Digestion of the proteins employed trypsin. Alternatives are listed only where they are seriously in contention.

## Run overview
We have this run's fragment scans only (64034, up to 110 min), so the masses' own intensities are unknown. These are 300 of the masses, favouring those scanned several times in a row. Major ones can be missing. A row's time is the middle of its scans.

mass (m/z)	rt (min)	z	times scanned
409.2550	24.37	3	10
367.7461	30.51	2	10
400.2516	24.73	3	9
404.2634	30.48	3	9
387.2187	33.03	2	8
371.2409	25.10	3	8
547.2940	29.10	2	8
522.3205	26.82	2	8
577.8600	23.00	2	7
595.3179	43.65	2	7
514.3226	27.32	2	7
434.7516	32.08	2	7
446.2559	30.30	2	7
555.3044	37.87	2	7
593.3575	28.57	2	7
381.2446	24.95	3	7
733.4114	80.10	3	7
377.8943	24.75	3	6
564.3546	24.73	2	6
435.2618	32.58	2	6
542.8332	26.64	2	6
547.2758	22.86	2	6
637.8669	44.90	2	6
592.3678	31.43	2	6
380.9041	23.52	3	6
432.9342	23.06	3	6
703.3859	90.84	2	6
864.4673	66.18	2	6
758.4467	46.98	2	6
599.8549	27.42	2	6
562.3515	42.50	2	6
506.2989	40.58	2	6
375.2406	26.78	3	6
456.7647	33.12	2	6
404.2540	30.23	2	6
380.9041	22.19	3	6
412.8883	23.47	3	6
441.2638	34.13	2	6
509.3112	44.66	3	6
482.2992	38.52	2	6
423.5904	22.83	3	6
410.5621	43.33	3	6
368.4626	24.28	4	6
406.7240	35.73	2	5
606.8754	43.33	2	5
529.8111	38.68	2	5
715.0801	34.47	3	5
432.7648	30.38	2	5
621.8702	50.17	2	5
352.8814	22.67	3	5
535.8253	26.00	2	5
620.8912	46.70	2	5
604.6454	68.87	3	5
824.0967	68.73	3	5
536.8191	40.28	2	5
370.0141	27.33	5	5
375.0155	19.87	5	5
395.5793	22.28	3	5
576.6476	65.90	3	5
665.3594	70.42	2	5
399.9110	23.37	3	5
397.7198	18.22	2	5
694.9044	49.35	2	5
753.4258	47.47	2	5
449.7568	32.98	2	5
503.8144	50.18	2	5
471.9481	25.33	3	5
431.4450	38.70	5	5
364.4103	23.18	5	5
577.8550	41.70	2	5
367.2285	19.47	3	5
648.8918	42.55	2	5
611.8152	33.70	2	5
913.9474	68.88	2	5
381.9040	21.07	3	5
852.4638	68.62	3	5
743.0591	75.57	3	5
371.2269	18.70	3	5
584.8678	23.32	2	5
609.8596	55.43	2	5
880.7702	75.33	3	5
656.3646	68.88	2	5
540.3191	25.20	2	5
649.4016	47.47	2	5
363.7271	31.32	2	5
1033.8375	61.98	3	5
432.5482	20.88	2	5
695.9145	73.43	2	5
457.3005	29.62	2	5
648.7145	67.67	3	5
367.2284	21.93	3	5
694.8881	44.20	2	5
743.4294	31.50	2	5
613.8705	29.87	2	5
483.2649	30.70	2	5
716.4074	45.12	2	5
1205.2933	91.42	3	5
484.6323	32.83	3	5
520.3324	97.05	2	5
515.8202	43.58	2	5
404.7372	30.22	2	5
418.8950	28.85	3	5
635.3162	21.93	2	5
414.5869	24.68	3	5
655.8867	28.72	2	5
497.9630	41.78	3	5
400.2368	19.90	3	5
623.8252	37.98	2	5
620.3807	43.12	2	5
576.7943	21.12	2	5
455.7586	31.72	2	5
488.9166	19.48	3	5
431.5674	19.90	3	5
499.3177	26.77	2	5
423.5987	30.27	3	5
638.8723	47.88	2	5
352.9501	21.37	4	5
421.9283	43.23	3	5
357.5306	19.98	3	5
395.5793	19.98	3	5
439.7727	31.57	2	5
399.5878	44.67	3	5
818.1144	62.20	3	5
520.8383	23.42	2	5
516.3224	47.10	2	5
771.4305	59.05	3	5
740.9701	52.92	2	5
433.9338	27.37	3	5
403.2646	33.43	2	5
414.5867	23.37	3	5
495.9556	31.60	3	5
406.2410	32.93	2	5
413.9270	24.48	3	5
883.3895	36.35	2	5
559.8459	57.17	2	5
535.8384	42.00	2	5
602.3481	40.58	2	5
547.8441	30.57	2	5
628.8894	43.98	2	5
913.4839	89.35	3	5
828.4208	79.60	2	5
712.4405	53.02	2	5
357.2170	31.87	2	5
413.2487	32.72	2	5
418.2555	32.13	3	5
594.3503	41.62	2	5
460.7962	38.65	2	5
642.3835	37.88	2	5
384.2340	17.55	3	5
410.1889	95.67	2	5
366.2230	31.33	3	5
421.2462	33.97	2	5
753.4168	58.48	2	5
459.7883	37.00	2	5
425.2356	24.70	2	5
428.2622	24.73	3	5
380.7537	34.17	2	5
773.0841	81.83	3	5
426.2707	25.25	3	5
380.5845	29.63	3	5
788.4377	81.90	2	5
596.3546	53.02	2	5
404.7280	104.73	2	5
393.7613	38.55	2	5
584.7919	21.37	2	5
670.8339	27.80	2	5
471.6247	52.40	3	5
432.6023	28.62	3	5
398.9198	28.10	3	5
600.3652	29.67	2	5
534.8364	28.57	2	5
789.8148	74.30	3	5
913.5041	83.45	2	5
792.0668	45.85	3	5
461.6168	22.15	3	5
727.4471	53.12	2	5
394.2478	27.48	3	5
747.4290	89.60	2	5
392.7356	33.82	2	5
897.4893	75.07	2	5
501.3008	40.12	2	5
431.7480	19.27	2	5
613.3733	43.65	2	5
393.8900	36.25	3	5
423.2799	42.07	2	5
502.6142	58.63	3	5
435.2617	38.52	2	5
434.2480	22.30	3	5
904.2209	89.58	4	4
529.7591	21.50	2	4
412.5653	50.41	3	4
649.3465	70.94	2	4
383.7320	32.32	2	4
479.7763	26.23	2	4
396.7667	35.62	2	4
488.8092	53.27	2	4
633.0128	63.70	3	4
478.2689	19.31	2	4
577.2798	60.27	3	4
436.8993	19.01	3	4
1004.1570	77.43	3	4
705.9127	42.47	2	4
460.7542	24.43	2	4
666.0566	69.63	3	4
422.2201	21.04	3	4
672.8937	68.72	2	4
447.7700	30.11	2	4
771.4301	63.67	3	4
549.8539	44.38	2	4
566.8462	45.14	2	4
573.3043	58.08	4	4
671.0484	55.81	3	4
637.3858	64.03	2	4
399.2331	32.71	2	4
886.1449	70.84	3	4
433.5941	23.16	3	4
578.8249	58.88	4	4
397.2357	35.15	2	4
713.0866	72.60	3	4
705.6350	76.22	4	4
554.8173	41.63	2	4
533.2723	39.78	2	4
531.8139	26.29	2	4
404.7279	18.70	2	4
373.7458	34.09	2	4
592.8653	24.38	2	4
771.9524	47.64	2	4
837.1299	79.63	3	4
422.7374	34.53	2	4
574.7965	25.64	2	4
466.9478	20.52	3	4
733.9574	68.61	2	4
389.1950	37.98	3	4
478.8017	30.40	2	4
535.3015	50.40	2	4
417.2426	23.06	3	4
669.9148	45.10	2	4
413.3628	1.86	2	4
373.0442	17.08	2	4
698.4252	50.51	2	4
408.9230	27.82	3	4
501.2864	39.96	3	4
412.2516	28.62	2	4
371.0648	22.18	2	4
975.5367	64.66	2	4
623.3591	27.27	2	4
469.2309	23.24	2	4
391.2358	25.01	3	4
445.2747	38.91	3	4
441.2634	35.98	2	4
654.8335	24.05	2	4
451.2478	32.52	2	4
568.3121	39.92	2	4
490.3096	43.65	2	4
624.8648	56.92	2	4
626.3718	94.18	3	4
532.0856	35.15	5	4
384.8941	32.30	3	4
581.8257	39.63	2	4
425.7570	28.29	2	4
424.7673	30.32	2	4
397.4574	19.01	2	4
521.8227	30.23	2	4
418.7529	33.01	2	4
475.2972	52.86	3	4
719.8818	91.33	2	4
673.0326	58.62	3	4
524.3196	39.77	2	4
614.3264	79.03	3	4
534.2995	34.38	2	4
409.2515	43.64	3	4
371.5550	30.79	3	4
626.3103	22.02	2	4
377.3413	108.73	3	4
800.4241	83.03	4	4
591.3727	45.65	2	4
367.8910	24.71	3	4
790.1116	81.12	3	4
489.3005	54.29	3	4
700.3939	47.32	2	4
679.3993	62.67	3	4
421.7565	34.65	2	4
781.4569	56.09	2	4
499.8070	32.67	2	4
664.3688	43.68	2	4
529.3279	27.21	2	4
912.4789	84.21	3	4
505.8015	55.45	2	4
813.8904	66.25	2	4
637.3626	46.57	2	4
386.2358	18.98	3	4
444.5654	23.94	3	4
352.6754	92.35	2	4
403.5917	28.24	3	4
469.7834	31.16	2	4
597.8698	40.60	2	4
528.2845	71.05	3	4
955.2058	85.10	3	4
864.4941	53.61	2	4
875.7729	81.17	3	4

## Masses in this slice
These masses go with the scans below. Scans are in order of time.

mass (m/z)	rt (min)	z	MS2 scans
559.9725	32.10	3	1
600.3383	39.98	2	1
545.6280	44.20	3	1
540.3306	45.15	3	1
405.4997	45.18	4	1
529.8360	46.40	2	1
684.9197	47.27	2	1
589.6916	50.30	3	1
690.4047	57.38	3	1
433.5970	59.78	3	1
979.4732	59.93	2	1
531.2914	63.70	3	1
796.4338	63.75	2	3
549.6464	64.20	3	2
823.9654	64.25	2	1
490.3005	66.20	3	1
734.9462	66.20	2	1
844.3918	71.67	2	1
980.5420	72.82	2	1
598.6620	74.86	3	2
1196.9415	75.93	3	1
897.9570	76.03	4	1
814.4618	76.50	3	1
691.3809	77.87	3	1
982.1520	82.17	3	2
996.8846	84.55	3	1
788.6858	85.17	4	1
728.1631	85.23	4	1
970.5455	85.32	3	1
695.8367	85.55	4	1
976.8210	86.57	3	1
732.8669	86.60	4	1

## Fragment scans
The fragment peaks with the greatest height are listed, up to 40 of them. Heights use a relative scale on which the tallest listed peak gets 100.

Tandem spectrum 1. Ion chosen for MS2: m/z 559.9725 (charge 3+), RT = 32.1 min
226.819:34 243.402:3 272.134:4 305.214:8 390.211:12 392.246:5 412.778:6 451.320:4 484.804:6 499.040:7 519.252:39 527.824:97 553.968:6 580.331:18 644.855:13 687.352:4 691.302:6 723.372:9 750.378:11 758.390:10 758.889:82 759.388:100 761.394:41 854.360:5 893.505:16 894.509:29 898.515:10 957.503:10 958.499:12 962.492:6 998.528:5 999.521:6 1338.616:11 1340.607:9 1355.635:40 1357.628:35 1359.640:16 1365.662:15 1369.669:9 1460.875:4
Fragment ions: 390.21 y3 +TNR; 519.25 y4 +E; 691.30 y6 +GD; 854.36 y7 +Y; 392.25 b1 +(+304.21)-S; 412.78 b2^2+ +K(+304.21); 580.33 b5^2+ +YGD; 644.86 b6^2+ +E; 272.13 y2-NH3; 553.97 p-H2O^3+; 305.21 intact tag
Candidate: (+304.21)-SK(+304.21)YGDETNR, probability 90%

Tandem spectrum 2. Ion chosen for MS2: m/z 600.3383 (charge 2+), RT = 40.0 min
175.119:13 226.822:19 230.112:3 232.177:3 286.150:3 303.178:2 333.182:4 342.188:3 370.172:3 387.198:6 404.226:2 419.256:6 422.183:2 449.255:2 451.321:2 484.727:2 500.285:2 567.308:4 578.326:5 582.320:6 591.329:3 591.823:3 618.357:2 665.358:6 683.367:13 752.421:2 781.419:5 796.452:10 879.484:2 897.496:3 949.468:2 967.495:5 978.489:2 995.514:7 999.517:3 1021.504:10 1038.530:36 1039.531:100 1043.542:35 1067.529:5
Fragment ions: 175.12 y1 +R; 303.18 y2 +Q; 404.23 y3 +T; 618.36 y5 +TI; 781.42 y6 +Y; 419.26 b1 +(+304.21)-N; 582.32 b2 +Y; 683.37 b3 +T; 796.45 b4 +I; 897.50 b5 +T; 286.15 y2-NH3; 387.20 y3-NH3; 500.29 y4-NH3; 665.36 b3-H2O; 879.48 b5-H2O; 591.33 p-H2O^2+; 591.82 p-NH3^2+
Candidate: (+304.21)-NYTITQR, probability 99%

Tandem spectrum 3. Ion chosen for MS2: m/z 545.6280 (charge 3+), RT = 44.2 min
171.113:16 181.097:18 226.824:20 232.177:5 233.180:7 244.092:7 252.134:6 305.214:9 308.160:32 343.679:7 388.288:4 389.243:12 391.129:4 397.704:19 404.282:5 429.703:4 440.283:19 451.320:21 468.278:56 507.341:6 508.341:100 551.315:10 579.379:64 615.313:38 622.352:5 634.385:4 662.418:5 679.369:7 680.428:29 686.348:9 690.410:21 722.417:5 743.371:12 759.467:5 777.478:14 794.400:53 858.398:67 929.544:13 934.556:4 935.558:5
Fragment ions: 451.32 y1 +K(+304.21); 508.34 y2 +G; 579.38 y3 +A; 680.43 y4 +T; 777.48 y5 +P; 389.24 y5^2+; 468.28 b1 +(+304.21)-Y; 615.31 b2 +M(+15.99); 686.35 b3 +A; 743.37 b4 +G; 858.40 b5 +D; 662.42 y4-H2O; 759.47 y5-H2O; 551.32 b2-CH4SO; 622.35 b3-CH4SO; 679.37 b4-CH4SO; 794.40 b5-CH4SO; 440.28 a1; 244.09 int(AGD); 391.13 int(M(+15.99)AGD); 305.21 intact tag
Candidate: (+304.21)-YM(+15.99)AGDPTAGK(+304.21), probability 99%

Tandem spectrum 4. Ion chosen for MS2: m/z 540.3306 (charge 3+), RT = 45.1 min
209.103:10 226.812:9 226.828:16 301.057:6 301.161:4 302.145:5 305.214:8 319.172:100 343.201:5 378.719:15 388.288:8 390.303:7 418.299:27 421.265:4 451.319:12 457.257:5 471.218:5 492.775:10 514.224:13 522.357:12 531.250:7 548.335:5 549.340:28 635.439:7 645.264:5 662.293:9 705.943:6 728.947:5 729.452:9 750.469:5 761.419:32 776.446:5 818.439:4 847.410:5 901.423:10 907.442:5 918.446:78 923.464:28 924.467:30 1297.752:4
Fragment ions: 451.32 y1 +K(+304.21); 522.36 y2 +A; 635.44 y3 +L; 750.47 y4 +D; 705.94 y7^2+ +K(+304.21)DL; 209.10 b2 +AH; 378.72 b4^2+ +K(+304.21)D; 492.78 b6^2+ +LD; 305.21 intact tag
Candidate: AHK(+304.21)DLDLAK(+304.21), probability 90%

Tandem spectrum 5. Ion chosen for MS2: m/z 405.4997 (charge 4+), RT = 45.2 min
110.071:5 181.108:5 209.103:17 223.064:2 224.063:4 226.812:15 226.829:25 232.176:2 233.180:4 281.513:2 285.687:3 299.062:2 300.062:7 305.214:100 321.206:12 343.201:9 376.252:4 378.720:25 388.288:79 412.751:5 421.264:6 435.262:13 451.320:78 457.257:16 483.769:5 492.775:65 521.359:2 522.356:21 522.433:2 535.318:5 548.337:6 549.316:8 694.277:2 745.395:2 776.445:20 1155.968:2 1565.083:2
The same neutral mass as scan 4, at another charge and at about the same time. The peaks in common include scan 4's b2, b4^2+, b6^2+, y1 and y2.
Fragment ions: 451.32 y1 +K(+304.21); 522.36 y2 +A; 209.10 b2 +AH; 321.21 b3^2+ +K(+304.21); 378.72 b4^2+ +D; 435.26 b5^2+ +L; 492.78 b6^2+ +D; 549.32 b7^2+ +L; 483.77 b6-H2O^2+; 181.11 a2; 548.34 int(K(+304.21)D); 776.45 int(K(+304.21)DLD); 110.07 imm. H; 305.21 intact tag
Candidate: AHK(+304.21)DLDLAK(+304.21), probability 99%

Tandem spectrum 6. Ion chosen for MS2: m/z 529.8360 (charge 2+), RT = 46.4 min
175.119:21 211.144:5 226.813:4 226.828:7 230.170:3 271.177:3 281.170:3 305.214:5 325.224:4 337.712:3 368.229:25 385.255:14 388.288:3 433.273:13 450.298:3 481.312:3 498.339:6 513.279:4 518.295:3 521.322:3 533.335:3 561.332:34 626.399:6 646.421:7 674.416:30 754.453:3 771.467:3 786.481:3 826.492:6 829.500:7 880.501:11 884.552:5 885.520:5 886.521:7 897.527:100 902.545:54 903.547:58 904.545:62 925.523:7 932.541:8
Fragment ions: 175.12 y1 +R; 385.26 y3 +PL; 626.40 y6 +IGA; 433.27 b1 +(+304.21)-Q; 674.42 b4 +IGA; 771.47 b5 +P; 884.55 b6 +L; 271.18 y2-NH3; 368.23 y3-NH3; 646.42 a4; 521.32 p-NH3^2+; 305.21 intact tag
Candidate: (+304.21)-QIGAPLR, probability 45%

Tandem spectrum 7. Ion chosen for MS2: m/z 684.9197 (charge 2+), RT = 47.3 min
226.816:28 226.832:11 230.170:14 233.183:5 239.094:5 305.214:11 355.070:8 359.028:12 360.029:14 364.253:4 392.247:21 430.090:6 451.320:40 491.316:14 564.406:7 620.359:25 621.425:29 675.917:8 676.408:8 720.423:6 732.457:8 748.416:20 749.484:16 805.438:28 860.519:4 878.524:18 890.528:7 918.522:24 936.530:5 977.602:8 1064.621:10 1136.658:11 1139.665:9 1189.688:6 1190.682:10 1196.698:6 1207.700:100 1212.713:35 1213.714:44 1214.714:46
Fragment ions: 451.32 y1 +K(+304.21); 564.41 y2 +I; 621.43 y3 +G; 749.48 y4 +Q; 878.52 y5 +E; 977.60 y6 +V; 392.25 b1 +(+304.21)-S; 491.32 b2 +V; 620.36 b3 +E; 748.42 b4 +Q; 805.44 b5 +G; 918.52 b6 +I; 732.46 y4-NH3; 860.52 y5-H2O; 364.25 a1; 720.42 a4; 890.53 a6; 675.92 p-H2O^2+; 676.41 p-NH3^2+; 305.21 intact tag
Candidate: (+304.21)-SVEQGIK(+304.21), probability 95%

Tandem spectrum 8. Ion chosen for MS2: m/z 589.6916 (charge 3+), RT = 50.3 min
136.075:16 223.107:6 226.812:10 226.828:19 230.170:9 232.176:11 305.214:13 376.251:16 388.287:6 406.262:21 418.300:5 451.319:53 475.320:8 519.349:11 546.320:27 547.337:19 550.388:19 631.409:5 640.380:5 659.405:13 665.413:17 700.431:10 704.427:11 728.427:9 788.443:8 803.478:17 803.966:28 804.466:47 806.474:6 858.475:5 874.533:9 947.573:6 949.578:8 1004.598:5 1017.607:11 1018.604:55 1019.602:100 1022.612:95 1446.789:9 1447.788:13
Fragment ions: none
Candidate: no confident match

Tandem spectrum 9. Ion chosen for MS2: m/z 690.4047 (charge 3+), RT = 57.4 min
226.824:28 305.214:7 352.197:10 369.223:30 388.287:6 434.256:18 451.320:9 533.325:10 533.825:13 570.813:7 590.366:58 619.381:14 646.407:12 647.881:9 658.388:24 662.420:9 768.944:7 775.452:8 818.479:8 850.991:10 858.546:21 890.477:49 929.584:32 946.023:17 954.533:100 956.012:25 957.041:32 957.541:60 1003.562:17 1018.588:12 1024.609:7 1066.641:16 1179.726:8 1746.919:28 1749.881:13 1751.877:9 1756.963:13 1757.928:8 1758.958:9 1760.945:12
Fragment ions: 369.22 y3 +PPR; 858.55 y5 +GK(+304.21); 929.58 y6 +A; 1066.64 y7 +H; 533.83 y7^2+; 1179.73 y8 +L; 590.37 y8^2+; 647.88 y9^2+ +D; 768.94 y11^2+ +LE; 818.48 y12^2+ +V; 434.26 b1 +(+304.21)-E; 533.33 b2 +V; 646.41 b3 +L; 775.45 b4 +E; 890.48 b5 +D; 1003.56 b6 +L; 570.81 b7^2+ +H; 850.99 b10^2+ +AGK(+304.21); 352.20 y3-NH3; 305.21 intact tag
Candidate: (+304.21)-EVLEDLHAGK(+304.21)PPR, probability 99%

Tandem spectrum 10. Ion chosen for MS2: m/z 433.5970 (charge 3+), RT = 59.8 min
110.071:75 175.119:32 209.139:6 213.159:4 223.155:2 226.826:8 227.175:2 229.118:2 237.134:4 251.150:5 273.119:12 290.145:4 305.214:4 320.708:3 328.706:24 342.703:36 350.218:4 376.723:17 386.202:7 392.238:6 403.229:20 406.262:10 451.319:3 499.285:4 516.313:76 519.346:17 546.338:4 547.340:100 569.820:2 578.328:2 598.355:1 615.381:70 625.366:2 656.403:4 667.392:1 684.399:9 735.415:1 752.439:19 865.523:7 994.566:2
Fragment ions: 175.12 y1 +R; 290.15 y2 +D; 403.23 y3 +L; 516.31 y4 +L; 615.38 y5 +V; 752.44 y6 +H; 376.72 y6^2+; 865.52 y7 +I; 547.34 b2 +(+304.21)-EI; 684.40 b3 +H; 342.70 b3^2+; 392.24 b4^2+ +V; 273.12 y2-NH3; 386.20 y3-NH3; 499.29 y4-NH3; 598.36 y5-NH3; 735.42 y6-NH3; 406.26 a1; 519.35 a2; 656.40 a3; 209.14 int(HV-CO); 213.16 int(VL); 223.16 int(IH-CO); 227.18 int(LL); 229.12 int(LD); 237.13 int(HV); 251.15 int(IH); 350.22 int(IHV); 110.07 imm. H; 305.21 intact tag
Candidate: (+304.21)-EIHVLLDR, probability 75%; alternatively (+304.21)-EIHVILDR, probability 25%
These differ only by I and L, which have the same mass.

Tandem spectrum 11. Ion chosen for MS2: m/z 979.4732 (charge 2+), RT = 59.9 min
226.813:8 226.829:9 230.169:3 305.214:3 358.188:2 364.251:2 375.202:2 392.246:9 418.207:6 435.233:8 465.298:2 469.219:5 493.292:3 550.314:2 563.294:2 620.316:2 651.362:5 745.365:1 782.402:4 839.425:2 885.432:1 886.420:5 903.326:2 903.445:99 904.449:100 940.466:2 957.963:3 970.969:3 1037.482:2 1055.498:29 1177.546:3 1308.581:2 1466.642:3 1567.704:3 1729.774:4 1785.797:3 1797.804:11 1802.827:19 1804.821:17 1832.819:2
Fragment ions: 435.23 y3 +PYR; 563.29 y4 +Q; 620.32 y5 +G; 903.45 y7 +PW; 392.25 b1 +(+304.21)-S; 493.29 b2 +T; 550.31 b3 +G; 651.36 b4 +T; 782.40 b5 +M; 839.43 b6 +G; 940.47 b7 +T; 1055.50 b8 +D; 418.21 y3-NH3; 886.42 y7-NH3; 1037.48 b8-H2O; 364.25 a1; 465.30 a2; 469.22 int(PWGQ); 305.21 intact tag; 904.45 y7 isotope
Candidate: (+304.21)-STGTMGTDPWGQPYR, probability 99%

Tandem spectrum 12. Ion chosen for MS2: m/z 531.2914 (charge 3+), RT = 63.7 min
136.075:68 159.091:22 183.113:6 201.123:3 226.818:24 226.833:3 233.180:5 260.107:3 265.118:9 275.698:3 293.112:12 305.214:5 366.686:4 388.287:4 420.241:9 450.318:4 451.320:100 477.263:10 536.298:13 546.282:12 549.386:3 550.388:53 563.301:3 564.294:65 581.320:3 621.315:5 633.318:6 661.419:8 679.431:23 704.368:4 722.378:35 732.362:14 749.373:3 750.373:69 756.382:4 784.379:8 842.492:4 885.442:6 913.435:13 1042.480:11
Fragment ions: 451.32 y1 +K(+304.21); 550.39 y2 +V; 275.70 y2^2+; 679.43 y3 +E; 842.49 y4 +Y; 420.24 b1 +(+304.21)-D; 477.26 b2 +G; 564.29 b3 +S; 750.37 b4 +W; 913.44 b5 +Y; 1042.48 b6 +E; 661.42 y3-H2O; 546.28 b3-H2O; 732.36 b4-H2O; 536.30 a3; 722.38 a4; 885.44 a5; 265.12 int(YE-CO); 293.11 int(YE); 136.08 imm. Y; 159.09 imm. W; 305.21 intact tag
Candidate: (+304.21)-DGSWYEVK(+304.21), probability 99%

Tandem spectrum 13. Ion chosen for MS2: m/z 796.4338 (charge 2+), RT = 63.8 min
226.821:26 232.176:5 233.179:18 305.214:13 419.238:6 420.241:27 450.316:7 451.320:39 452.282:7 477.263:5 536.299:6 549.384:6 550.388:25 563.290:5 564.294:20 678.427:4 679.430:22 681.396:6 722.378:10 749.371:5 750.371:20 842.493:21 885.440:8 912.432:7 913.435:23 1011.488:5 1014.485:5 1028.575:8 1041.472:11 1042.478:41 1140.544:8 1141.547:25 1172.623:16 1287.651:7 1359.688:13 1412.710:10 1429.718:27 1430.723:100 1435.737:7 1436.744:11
The same neutral mass as scan 12, in a different charge state and at about the same time. Shared peaks include that scan's b3, b4, b5, b6, y1, y2, y3 and y4.
Fragment ions: 451.32 y1 +K(+304.21); 550.39 y2 +V; 679.43 y3 +E; 842.49 y4 +Y; 1028.58 y5 +W; 1172.62 y7 +GS; 420.24 b1 +(+304.21)-D; 477.26 b2 +G; 564.29 b3 +S; 750.37 b4 +W; 913.44 b5 +Y; 1042.48 b6 +E; 1141.55 b7 +V; 536.30 a3; 722.38 a4; 885.44 a5; 1014.49 a6; 305.21 intact tag
Candidate: (+304.21)-DGSWYEVK(+304.21), probability 99%

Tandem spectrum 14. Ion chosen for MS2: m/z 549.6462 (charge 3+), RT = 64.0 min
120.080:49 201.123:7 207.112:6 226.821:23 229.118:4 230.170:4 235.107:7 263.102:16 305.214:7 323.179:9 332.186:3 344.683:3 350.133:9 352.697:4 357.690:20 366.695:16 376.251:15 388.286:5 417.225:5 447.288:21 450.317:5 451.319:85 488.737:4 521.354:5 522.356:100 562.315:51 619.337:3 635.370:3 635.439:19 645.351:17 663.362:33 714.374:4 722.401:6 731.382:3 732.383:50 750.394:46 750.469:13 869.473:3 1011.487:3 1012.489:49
Fragment ions: 451.32 y1 +K(+304.21); 522.36 y2 +A; 635.44 y3 +L; 750.47 y4 +D; 376.25 b1 +(+304.21)-A; 447.29 b2 +A; 562.32 b3 +D; 663.36 b4 +T; 750.39 b5 +S; 1012.49 b7 +FD; 645.35 b4-H2O; 732.38 b5-H2O; 635.37 a4; 722.40 a5; 201.12 int(DL-CO); 207.11 int(SF-CO); 229.12 int(DL); 235.11 int(SF); 263.10 int(FD); 350.13 int(SFD); 120.08 imm. F; 305.21 intact tag
Candidate: (+304.21)-AADTSFDLAK(+304.21), probability 99%

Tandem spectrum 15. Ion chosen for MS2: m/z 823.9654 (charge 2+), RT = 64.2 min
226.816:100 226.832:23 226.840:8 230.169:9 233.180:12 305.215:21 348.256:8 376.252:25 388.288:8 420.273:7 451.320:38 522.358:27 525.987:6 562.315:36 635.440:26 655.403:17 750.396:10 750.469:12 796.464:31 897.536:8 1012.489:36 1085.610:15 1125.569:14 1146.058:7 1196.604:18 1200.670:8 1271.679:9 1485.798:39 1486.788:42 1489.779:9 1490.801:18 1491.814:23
Same neutral mass as scan 14, in a different charge state and at about the same time. Shared peaks include scan 14's b1, b3, b5, b7, y1, y2, y3 and y4.
Fragment ions: 451.32 y1 +K(+304.21); 522.36 y2 +A; 635.44 y3 +L; 750.47 y4 +D; 897.54 y5 +F; 1085.61 y7 +TS; 1271.68 y9 +AD; 376.25 b1 +(+304.21)-A; 562.32 b3 +AD; 750.40 b5 +TS; 1012.49 b7 +FD; 1125.57 b8 +L; 1196.60 b9 +A; 348.26 a1; 305.22 intact tag
Candidate: (+304.21)-AADTSFDLAK(+304.21), probability 99%

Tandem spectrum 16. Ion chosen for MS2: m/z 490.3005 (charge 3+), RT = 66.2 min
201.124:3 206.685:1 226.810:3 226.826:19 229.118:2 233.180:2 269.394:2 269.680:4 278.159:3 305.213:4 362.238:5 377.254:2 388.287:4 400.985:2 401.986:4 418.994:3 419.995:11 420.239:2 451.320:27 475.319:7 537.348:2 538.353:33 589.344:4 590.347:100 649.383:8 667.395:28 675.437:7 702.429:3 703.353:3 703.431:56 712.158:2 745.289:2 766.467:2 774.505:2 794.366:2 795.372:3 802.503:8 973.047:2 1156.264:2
Fragment ions: 451.32 y1 +K(+304.21); 538.35 y2 +S; 269.68 y2^2+; 667.40 y3 +E; 766.47 y4 +V; 362.24 b1 +(+304.21)-G; 475.32 b2 +L; 590.35 b3 +D; 703.43 b4 +L; 802.50 b5 +V; 649.38 y3-H2O; 675.44 a4; 774.51 a5; 201.12 int(LD-CO); 229.12 int(LD); 305.21 intact tag
Candidate: (+304.21)-GLDLVESK(+304.21), probability 99%

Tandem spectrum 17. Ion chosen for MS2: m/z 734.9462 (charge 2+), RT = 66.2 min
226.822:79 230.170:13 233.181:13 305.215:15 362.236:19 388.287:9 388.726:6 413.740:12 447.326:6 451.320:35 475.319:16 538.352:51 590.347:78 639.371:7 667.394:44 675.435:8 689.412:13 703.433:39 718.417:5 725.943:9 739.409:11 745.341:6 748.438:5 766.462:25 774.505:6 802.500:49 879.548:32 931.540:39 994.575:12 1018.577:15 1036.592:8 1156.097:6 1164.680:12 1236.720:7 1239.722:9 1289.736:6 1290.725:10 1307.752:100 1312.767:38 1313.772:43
The same neutral mass as scan 16, in a different charge state and at about the same time. Shared peaks include scan 16's b2, b3, b4, b5, y1, y2, y3 and y4.
Fragment ions: 451.32 y1 +K(+304.21); 538.35 y2 +S; 667.39 y3 +E; 766.46 y4 +V; 879.55 y5 +L; 994.58 y6 +D; 362.24 b1 +(+304.21)-G; 475.32 b2 +L; 590.35 b3 +D; 703.43 b4 +L; 802.50 b5 +V; 931.54 b6 +E; 1018.58 b7 +S; 447.33 a2; 675.44 a4; 774.51 a5; 725.94 p-H2O^2+; 305.22 intact tag
Candidate: (+304.21)-GLDLVESK(+304.21), probability 99%

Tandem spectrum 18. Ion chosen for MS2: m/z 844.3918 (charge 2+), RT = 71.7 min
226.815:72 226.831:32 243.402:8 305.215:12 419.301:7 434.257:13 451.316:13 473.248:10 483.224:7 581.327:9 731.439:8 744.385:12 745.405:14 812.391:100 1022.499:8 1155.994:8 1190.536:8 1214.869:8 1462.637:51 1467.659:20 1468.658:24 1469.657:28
Fragment ions: 434.26 b1 +(+304.21)-E; 581.33 b2 +F; 744.39 b3 +Y; 1022.50 b5 +FM; 473.25 y4-CH4SO; 1190.54 y9-CH4SO; 812.39 p-CH4SO^2+; 305.22 intact tag
Candidate: (+304.21)-EFYFMEM(+15.99)NTR, probability 80%; alternatively (+304.21)-EFYFM(+15.99)EMNTR, probability 10%
The peaks do not settle the modification site.

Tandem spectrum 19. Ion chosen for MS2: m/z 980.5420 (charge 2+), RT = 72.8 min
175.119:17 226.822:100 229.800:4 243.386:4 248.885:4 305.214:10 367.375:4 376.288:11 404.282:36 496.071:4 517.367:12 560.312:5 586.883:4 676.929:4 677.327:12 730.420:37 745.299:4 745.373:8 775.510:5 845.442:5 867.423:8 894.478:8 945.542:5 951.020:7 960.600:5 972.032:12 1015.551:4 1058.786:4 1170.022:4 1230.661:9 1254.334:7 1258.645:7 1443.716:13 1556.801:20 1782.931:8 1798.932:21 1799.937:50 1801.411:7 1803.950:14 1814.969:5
Fragment ions: 175.12 y1 +R; 560.31 y5; 730.42 y7 +AV; 845.44 y8 +D; 1015.55 y10 +AV; 1258.65 y12 +NE; 1443.72 y14 +GQ; 1556.80 y15 +I; 404.28 b1 +(+304.21)-V; 517.37 b2 +I; 1230.66 b9; 376.29 a1; 972.03 p-NH3^2+; 305.21 intact tag
Candidate: (+304.21)-VIGQNEAVDAVSNAIR, probability 99%

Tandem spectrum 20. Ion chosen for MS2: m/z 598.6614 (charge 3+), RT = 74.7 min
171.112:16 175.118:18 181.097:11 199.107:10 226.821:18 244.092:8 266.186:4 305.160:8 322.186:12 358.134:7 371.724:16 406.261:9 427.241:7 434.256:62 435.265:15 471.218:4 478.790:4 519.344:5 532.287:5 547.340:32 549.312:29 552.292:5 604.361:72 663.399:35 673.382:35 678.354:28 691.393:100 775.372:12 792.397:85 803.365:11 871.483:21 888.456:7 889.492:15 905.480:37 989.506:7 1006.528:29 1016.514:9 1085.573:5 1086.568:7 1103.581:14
Fragment ions: 175.12 y1 +R; 322.19 y2 +F; 435.27 y3 +L; 549.31 y4 +N; 678.35 y5 +E; 792.40 y6 +N; 905.48 y7 +L; 1006.53 y8 +T; 1103.58 y9 +P; 552.29 y9^2+; 434.26 b1 +(+304.21)-E; 547.34 b2 +L; 604.36 b3 +G; 691.39 b4 +S; 889.49 b6 +PT; 305.16 y2-NH3; 532.29 y4-NH3; 775.37 y6-NH3; 888.46 y7-NH3; 989.51 y8-NH3; 1085.57 y9-H2O; 673.38 b4-H2O; 871.48 b6-H2O; 406.26 a1; 519.34 a2; 663.40 a4; 171.11 int(LG); 181.10 int(PT-H2O); 199.11 int(PT); 244.09 int(NE); 358.13 int(NEN); 471.22 int(LNEN)
Candidate: (+304.21)-ELGSPTLNENLFR, probability 99%

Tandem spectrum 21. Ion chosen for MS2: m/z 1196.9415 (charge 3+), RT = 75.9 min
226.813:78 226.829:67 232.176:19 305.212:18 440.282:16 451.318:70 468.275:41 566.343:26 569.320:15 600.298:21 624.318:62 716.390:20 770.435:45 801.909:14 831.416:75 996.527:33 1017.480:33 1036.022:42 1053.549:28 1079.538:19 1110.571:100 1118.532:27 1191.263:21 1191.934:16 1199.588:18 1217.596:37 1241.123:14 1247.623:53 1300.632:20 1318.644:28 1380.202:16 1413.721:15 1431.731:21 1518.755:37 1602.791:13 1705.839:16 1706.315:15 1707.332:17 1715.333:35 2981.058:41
Fragment ions: 451.32 y1 +K(+304.21); 566.34 y2 +D; 770.44 y4 +GF; 996.53 y6 +PE; 1053.55 y7 +G; 1110.57 y8 +G; 1247.62 y9 +H; 624.32 y9^2+; 801.91 y12^2+ +NQL; 1036.02 y17^2+; 1079.54 y18^2+ +S; 468.28 b1 +(+304.21)-Y; 569.32 b2 +T; 716.39 b3 +F; 831.42 b4 +D; 1017.48 b6 +GE; 1118.53 b7 +T; 1217.60 b8 +V; 1318.64 b9 +T; 1431.73 b10 +L; 1518.76 b11 +S; 1199.59 b8-H2O; 1300.63 b9-H2O; 1413.72 b10-H2O; 440.28 a1; 1191.26 p-NH3^3+; 305.21 intact tag
Candidate: (+304.21)-YTFDGETVTLSPSQGVNQLHGGPEGFDK(+304.21), probability 99%

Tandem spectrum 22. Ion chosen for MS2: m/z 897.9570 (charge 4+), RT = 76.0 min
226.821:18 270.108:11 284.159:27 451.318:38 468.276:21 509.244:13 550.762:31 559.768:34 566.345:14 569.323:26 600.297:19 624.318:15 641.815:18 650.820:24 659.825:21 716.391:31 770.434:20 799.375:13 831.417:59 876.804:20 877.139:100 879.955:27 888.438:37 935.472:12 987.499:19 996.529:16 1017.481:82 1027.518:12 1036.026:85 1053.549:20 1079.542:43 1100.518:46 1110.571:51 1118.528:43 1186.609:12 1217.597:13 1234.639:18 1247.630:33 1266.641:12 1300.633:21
The same neutral mass as scan 21, at another charge and at about the same time. The peaks in common include that scan's y4, y6, y7, y8, y9, y9^2+, y17^2+ and y18^2+.
Fragment ions: 451.32 y1 +K(+304.21); 566.35 y2 +D; 770.43 y4 +GF; 996.53 y6 +PE; 1053.55 y7 +G; 1110.57 y8 +G; 1247.63 y9 +H; 624.32 y9^2+; 879.96 y14^2+; 987.50 y16^2+ +SQ; 1036.03 y17^2+ +P; 1079.54 y18^2+ +S; 1186.61 y20^2+ +TL; 468.28 b1 +(+304.21)-Y; 569.32 b2 +T; 716.39 b3 +F; 831.42 b4 +D; 888.44 b5 +G; 1017.48 b6 +E; 1118.53 b7 +T; 1217.60 b8 +V; 935.47 y15-NH3^2+; 1027.52 y17-NH3^2+; 1100.52 b7-H2O; 1300.63 b9-H2O
Candidate: (+304.21)-YTFDGETVTLSPSQGVNQLHGGPEGFDK(+304.21), probability 99%

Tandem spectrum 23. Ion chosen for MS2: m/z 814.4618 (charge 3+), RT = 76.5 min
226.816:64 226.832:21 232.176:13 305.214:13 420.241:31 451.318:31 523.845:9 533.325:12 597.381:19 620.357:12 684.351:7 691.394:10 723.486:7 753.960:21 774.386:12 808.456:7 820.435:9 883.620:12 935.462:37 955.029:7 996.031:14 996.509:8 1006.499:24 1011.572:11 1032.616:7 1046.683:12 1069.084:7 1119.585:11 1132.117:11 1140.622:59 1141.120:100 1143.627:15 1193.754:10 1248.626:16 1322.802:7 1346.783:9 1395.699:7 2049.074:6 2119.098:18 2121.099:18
Fragment ions: 451.32 y1 +K(+304.21); 883.62 y2 +K(+304.21); 1046.68 y3 +Y; 523.85 y3^2+; 1193.75 y4 +F; 597.38 y4^2+; 1322.80 y5 +E; 753.96 y7^2+ +AL; 955.03 y11^2+; 1011.57 y12^2+ +I; 420.24 b1 +(+304.21)-D; 533.33 b2 +I; 620.36 b3 +S; 691.39 b4 +A; 820.44 b5 +E; 935.46 b6 +D; 1006.50 b7 +A; 1119.59 b8 +L; 1248.63 b9 +E; 1395.70 b10 +F; 996.03 b12^2+ +YK(+304.21); 808.46 p-H2O^3+; 305.21 intact tag
Candidate: (+304.21)-DISAEDALEFYK(+304.21)K(+304.21), probability 99%

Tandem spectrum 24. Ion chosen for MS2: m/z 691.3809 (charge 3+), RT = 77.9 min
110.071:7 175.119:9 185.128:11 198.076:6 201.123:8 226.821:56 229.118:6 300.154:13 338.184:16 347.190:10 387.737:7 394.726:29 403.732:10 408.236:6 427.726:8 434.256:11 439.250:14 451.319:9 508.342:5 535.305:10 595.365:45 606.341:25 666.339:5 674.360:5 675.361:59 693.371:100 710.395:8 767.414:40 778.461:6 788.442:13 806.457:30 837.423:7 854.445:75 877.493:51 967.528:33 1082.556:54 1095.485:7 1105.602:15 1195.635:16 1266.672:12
Fragment ions: 175.12 y1 +R; 595.37 y5; 710.40 y6 +D; 767.41 y7 +G; 854.45 y8 +S; 427.73 y8^2+; 967.53 y9 +L; 1082.56 y10 +D; 1195.64 y11 +L; 1266.67 y12 +A; 434.26 b1 +(+304.21)-E; 535.31 b2 +T; 606.34 b3 +A; 693.37 b4 +S; 806.46 b5 +I; 877.49 b6 +A; 1105.60 b8 +LD; 408.24 y3-NH3; 347.19 y6-NH3^2+; 837.42 y8-NH3; 675.36 b4-H2O; 788.44 b5-H2O; 778.46 a5; 185.13 int(IA); 201.12 int(SI); 229.12 int(LD); 300.15 int(ALD); 110.07 imm. H
Candidate: (+304.21)-ETASIALDLSGDGLHLR, probability 99%

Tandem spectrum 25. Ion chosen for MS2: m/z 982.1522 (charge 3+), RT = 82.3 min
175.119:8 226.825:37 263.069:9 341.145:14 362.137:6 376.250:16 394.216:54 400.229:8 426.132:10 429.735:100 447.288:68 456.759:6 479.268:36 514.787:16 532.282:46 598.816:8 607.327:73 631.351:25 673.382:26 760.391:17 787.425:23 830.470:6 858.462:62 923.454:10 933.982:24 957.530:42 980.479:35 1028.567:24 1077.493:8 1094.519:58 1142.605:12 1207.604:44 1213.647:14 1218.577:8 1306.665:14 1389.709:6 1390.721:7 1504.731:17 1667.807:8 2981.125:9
Fragment ions: 175.12 y1 +R; 532.28 y6; 631.35 y7 +V; 760.39 y8 +E; 923.45 y9 +Y; 980.48 y10 +G; 1094.52 y11 +N; 1207.60 y12 +I; 1306.67 y13 +V; 376.25 b1 +(+304.21)-A; 447.29 b2 +A; 673.38 b4 +PE; 787.43 b5 +N; 858.46 b6 +A; 957.53 b7 +V; 1028.57 b8 +A; 1142.61 b9 +N; 1213.65 b10 +A; 400.23 y4-H2O; 1077.49 y11-NH3; 1389.71 y14-CH4SO; 1504.73 y15-CH4SO; 1667.81 y16-CH4SO; 830.47 a6; 263.07 int(DM(+15.99)); 341.15 int(PEN); 362.14 int(DM(+15.99)V); 426.13 int(YDM(+15.99)); 1390.72 y14-CH4SO isotope
Candidate: (+304.21)-AAPENAVANAYDM(+15.99)VINGYEVGGGSVR, probability 99%

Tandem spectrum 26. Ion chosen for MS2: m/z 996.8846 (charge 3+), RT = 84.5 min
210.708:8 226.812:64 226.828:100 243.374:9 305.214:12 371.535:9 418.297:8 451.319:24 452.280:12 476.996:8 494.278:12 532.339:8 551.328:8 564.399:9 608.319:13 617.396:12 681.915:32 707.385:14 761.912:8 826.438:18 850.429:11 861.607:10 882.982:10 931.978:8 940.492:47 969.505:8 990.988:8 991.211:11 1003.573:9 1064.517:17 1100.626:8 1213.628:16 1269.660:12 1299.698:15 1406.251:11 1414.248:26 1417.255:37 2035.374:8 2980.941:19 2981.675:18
Fragment ions: 451.32 y1 +K(+304.21); 564.40 y2 +I; 861.61 y5 +IAL; 617.40 y8^2+ +RTD; 681.92 y9^2+ +E; 1003.57 y16^2+; 608.32 b3 +(+304.21)-STD; 707.39 b4 +V; 1064.52 b17^2+; 1269.66 b21^2+; 991.21 p-NH3^3+; 305.21 intact tag
Candidate: (+304.21)-STDVFEATLVGSDERTDIALIK(+304.21), probability 90%

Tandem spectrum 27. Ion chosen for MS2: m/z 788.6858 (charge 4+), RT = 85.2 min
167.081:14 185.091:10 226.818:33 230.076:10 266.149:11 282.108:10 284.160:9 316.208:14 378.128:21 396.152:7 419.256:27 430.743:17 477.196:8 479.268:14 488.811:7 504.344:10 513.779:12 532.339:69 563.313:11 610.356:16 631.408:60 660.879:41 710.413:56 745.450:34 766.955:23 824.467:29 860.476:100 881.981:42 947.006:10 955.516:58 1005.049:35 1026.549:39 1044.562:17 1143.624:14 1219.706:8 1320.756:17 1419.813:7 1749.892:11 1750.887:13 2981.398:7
Fragment ions: 488.81 y5^2+; 1219.71 y7 +NE; 610.36 y7^2+; 1320.76 y8 +T; 660.88 y8^2+; 1419.81 y9 +V; 710.41 y9^2+; 766.96 y10^2+ +I; 824.47 y11^2+ +D; 881.98 y12^2+ +D; 955.52 y13^2+ +F; 1005.05 y14^2+ +V; 419.26 b1 +(+304.21)-N; 532.34 b2 +I; 631.41 b3 +V; 745.45 b4 +N; 860.48 b5 +D; 1044.56 b7 +PS; 1143.62 b8 +V; 947.01 y13-NH3^2+; 1026.55 b7-H2O; 504.34 a2; 167.08 int(PS-H2O); 185.09 int(PS); 230.08 int(ND); 266.15 int(PSV-H2O); 284.16 int(PSV); 378.13 int(FDD); 477.20 int(VFDD)
Candidate: (+304.21)-NIVNDPSVVFDDIVTNEQIQK(+304.21)R, probability 99%

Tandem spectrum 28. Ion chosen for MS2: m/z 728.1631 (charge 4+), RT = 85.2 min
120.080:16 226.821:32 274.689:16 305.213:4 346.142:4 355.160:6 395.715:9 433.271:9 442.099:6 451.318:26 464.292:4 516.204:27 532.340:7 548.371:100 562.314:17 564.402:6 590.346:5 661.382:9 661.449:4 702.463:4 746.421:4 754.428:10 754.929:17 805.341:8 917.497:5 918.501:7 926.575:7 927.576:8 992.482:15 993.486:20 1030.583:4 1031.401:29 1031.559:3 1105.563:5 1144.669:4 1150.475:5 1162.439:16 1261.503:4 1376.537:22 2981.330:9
Fragment ions: 451.32 y1 +K(+304.21); 564.40 y2 +I; 926.58 y5 +PQH; 754.43 y10^2+; 532.34 b2 +(+304.21)-NI; 661.38 b3 +E; 992.48 b6 +ESD; 1105.56 b7 +L; 305.21 intact tag; 754.93 y10^2+ isotope; 927.58 y5 isotope
Candidate: (+304.21)-NIEESDLLALPQELNPQHIK(+304.21), probability 90%

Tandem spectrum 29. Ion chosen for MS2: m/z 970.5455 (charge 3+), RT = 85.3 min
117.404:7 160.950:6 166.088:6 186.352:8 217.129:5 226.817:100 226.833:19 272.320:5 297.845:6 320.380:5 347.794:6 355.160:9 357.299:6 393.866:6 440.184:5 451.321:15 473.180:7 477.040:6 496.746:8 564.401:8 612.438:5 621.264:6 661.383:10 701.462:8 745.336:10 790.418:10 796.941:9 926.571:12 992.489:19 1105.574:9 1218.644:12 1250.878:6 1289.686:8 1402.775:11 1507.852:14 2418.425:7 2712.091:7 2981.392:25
The same neutral mass as scan 28, in a different charge state and at about the same time. The peaks in common include that scan's b3, b6, b7, y1, y2 and y5.
Fragment ions: 451.32 y1 +K(+304.21); 564.40 y2 +I; 701.46 y3 +H; 926.57 y5 +PQ; 1507.85 y10; 661.38 b3 +(+304.21)-NIE; 790.42 b4 +E; 992.49 b6 +SD; 1105.57 b7 +L; 1218.64 b8 +L; 1289.69 b9 +A; 1402.78 b10 +L; 355.16 int(PQE)
Candidate: (+304.21)-NIEESDLLALPQELNPQHIK(+304.21), probability 99%

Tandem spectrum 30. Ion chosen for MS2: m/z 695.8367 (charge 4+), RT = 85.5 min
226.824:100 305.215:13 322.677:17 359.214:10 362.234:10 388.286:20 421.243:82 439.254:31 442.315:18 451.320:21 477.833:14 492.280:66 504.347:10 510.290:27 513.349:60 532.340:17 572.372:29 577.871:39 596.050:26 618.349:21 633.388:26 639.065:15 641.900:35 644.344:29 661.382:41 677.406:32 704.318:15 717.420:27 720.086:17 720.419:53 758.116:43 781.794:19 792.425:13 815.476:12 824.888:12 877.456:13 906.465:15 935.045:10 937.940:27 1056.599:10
Fragment ions: 644.34 y5; 322.68 y5^2+; 704.32 y11^2+; 824.89 y13^2+ +QL; 937.94 y15^2+ +PE; 362.23 b1 +(+304.21)-G; 532.34 b3 +LG; 661.38 b4 +E; 792.43 b5 +M; 906.47 b6 +N; 504.35 a3; 633.39 a4; 305.22 intact tag
Candidate: (+304.21)-GLGEMNPEQLWETTMDPESRR, probability 90%

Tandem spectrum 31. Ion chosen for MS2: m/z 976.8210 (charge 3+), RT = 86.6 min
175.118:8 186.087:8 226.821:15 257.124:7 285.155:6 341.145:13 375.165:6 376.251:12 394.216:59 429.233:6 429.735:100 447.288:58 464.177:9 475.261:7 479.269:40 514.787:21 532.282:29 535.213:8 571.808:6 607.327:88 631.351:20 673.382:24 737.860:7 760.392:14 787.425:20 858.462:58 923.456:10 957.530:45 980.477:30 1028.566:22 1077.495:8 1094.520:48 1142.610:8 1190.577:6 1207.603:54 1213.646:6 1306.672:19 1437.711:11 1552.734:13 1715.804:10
Compared with scan 25, this peptide measures about 15.99 Da lighter. Shared peaks include that scan's y6, y7, y8, y9, y10, y11, y12 and y13.
Fragment ions: 175.12 y1 +R; 475.26 y5; 532.28 y6 +G; 631.35 y7 +V; 760.39 y8 +E; 923.46 y9 +Y; 980.48 y10 +G; 1094.52 y11 +N; 1207.60 y12 +I; 1306.67 y13 +V; 1437.71 y14 +M; 1552.73 y15 +D; 1715.80 y16 +Y; 376.25 b1 +(+304.21)-A; 447.29 b2 +A; 673.38 b4 +PE; 787.43 b5 +N; 858.46 b6 +A; 957.53 b7 +V; 1028.57 b8 +A; 1142.61 b9 +N; 1213.65 b10 +A; 1077.50 y11-NH3; 1190.58 y12-NH3; 186.09 int(NA); 257.12 int(ANA); 285.16 int(NAV); 341.15 int(PEN); 464.18 int(NAYD)
Candidate: (+304.21)-AAPENAVANAYDMVINGYEVGGGSVR, probability 99%

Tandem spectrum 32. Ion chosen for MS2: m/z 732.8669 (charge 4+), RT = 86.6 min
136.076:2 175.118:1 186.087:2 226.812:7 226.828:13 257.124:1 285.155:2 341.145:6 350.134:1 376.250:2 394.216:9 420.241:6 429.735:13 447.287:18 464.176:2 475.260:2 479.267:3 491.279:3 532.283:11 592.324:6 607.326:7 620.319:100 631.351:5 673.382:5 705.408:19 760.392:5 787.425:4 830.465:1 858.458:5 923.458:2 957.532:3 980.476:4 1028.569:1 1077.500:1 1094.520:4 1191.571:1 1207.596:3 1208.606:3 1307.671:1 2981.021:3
The same neutral mass as scan 31, at another charge and at about the same time. The peaks in common include scan 31's y5, y6, y7, y8, y9, y10, y11 and y12.
Fragment ions: 175.12 y1 +R; 475.26 y5; 532.28 y6 +G; 631.35 y7 +V; 760.39 y8 +E; 923.46 y9 +Y; 980.48 y10 +G; 1094.52 y11 +N; 1207.60 y12 +I; 376.25 b1 +(+304.21)-A; 447.29 b2 +A; 673.38 b4 +PE; 787.43 b5 +N; 858.46 b6 +A; 957.53 b7 +V; 1028.57 b8 +A; 1077.50 y11-NH3; 830.47 a6; 257.12 int(ANA); 285.16 int(NAV); 341.15 int(PEN); 350.13 int(AYD); 464.18 int(NAYD); 136.08 imm. Y; 1208.61 y12 isotope
Candidate: (+304.21)-AAPENAVANAYDMVINGYEVGGGSVR, probability 99%

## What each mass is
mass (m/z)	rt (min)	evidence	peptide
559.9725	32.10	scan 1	(+304.21)-SK(+304.21)YGDETNR
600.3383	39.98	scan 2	(+304.21)-NYTITQR
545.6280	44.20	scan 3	(+304.21)-YM(+15.99)AGDPTAGK(+304.21)
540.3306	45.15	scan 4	AHK(+304.21)DLDLAK(+304.21)
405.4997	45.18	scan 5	AHK(+304.21)DLDLAK(+304.21)
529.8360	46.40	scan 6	(+304.21)-QIGAPLR (only a guess)
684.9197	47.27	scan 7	(+304.21)-SVEQGIK(+304.21)
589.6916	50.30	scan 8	unknown
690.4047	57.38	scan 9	(+304.21)-EVLEDLHAGK(+304.21)PPR
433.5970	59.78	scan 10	(+304.21)-EIHVLLDR (I or L uncertain)
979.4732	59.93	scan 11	(+304.21)-STGTMGTDPWGQPYR
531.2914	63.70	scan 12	(+304.21)-DGSWYEVK(+304.21)
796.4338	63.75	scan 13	(+304.21)-DGSWYEVK(+304.21)
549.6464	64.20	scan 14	(+304.21)-AADTSFDLAK(+304.21)
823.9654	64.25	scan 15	(+304.21)-AADTSFDLAK(+304.21)
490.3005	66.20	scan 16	(+304.21)-GLDLVESK(+304.21)
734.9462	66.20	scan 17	(+304.21)-GLDLVESK(+304.21)
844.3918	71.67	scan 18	(+304.21)-EFYFMEM(+15.99)NTR (site uncertain)
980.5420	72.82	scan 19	(+304.21)-VIGQNEAVDAVSNAIR
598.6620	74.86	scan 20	(+304.21)-ELGSPTLNENLFR
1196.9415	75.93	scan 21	(+304.21)-YTFDGETVTLSPSQGVNQLHGGPEGFDK(+304.21)
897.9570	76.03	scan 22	(+304.21)-YTFDGETVTLSPSQGVNQLHGGPEGFDK(+304.21)
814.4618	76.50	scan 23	(+304.21)-DISAEDALEFYK(+304.21)K(+304.21)
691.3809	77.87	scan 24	(+304.21)-ETASIALDLSGDGLHLR
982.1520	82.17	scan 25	(+304.21)-AAPENAVANAYDM(+15.99)VINGYEVGGGSVR
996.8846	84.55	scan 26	(+304.21)-STDVFEATLVGSDERTDIALIK(+304.21)
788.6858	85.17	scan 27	(+304.21)-NIVNDPSVVFDDIVTNEQIQK(+304.21)R
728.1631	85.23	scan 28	(+304.21)-NIEESDLLALPQELNPQHIK(+304.21)
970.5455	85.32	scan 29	(+304.21)-NIEESDLLALPQELNPQHIK(+304.21)
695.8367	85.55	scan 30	(+304.21)-GLGEMNPEQLWETTMDPESRR
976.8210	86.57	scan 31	(+304.21)-AAPENAVANAYDMVINGYEVGGGSVR
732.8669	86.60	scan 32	(+304.21)-AAPENAVANAYDMVINGYEVGGGSVR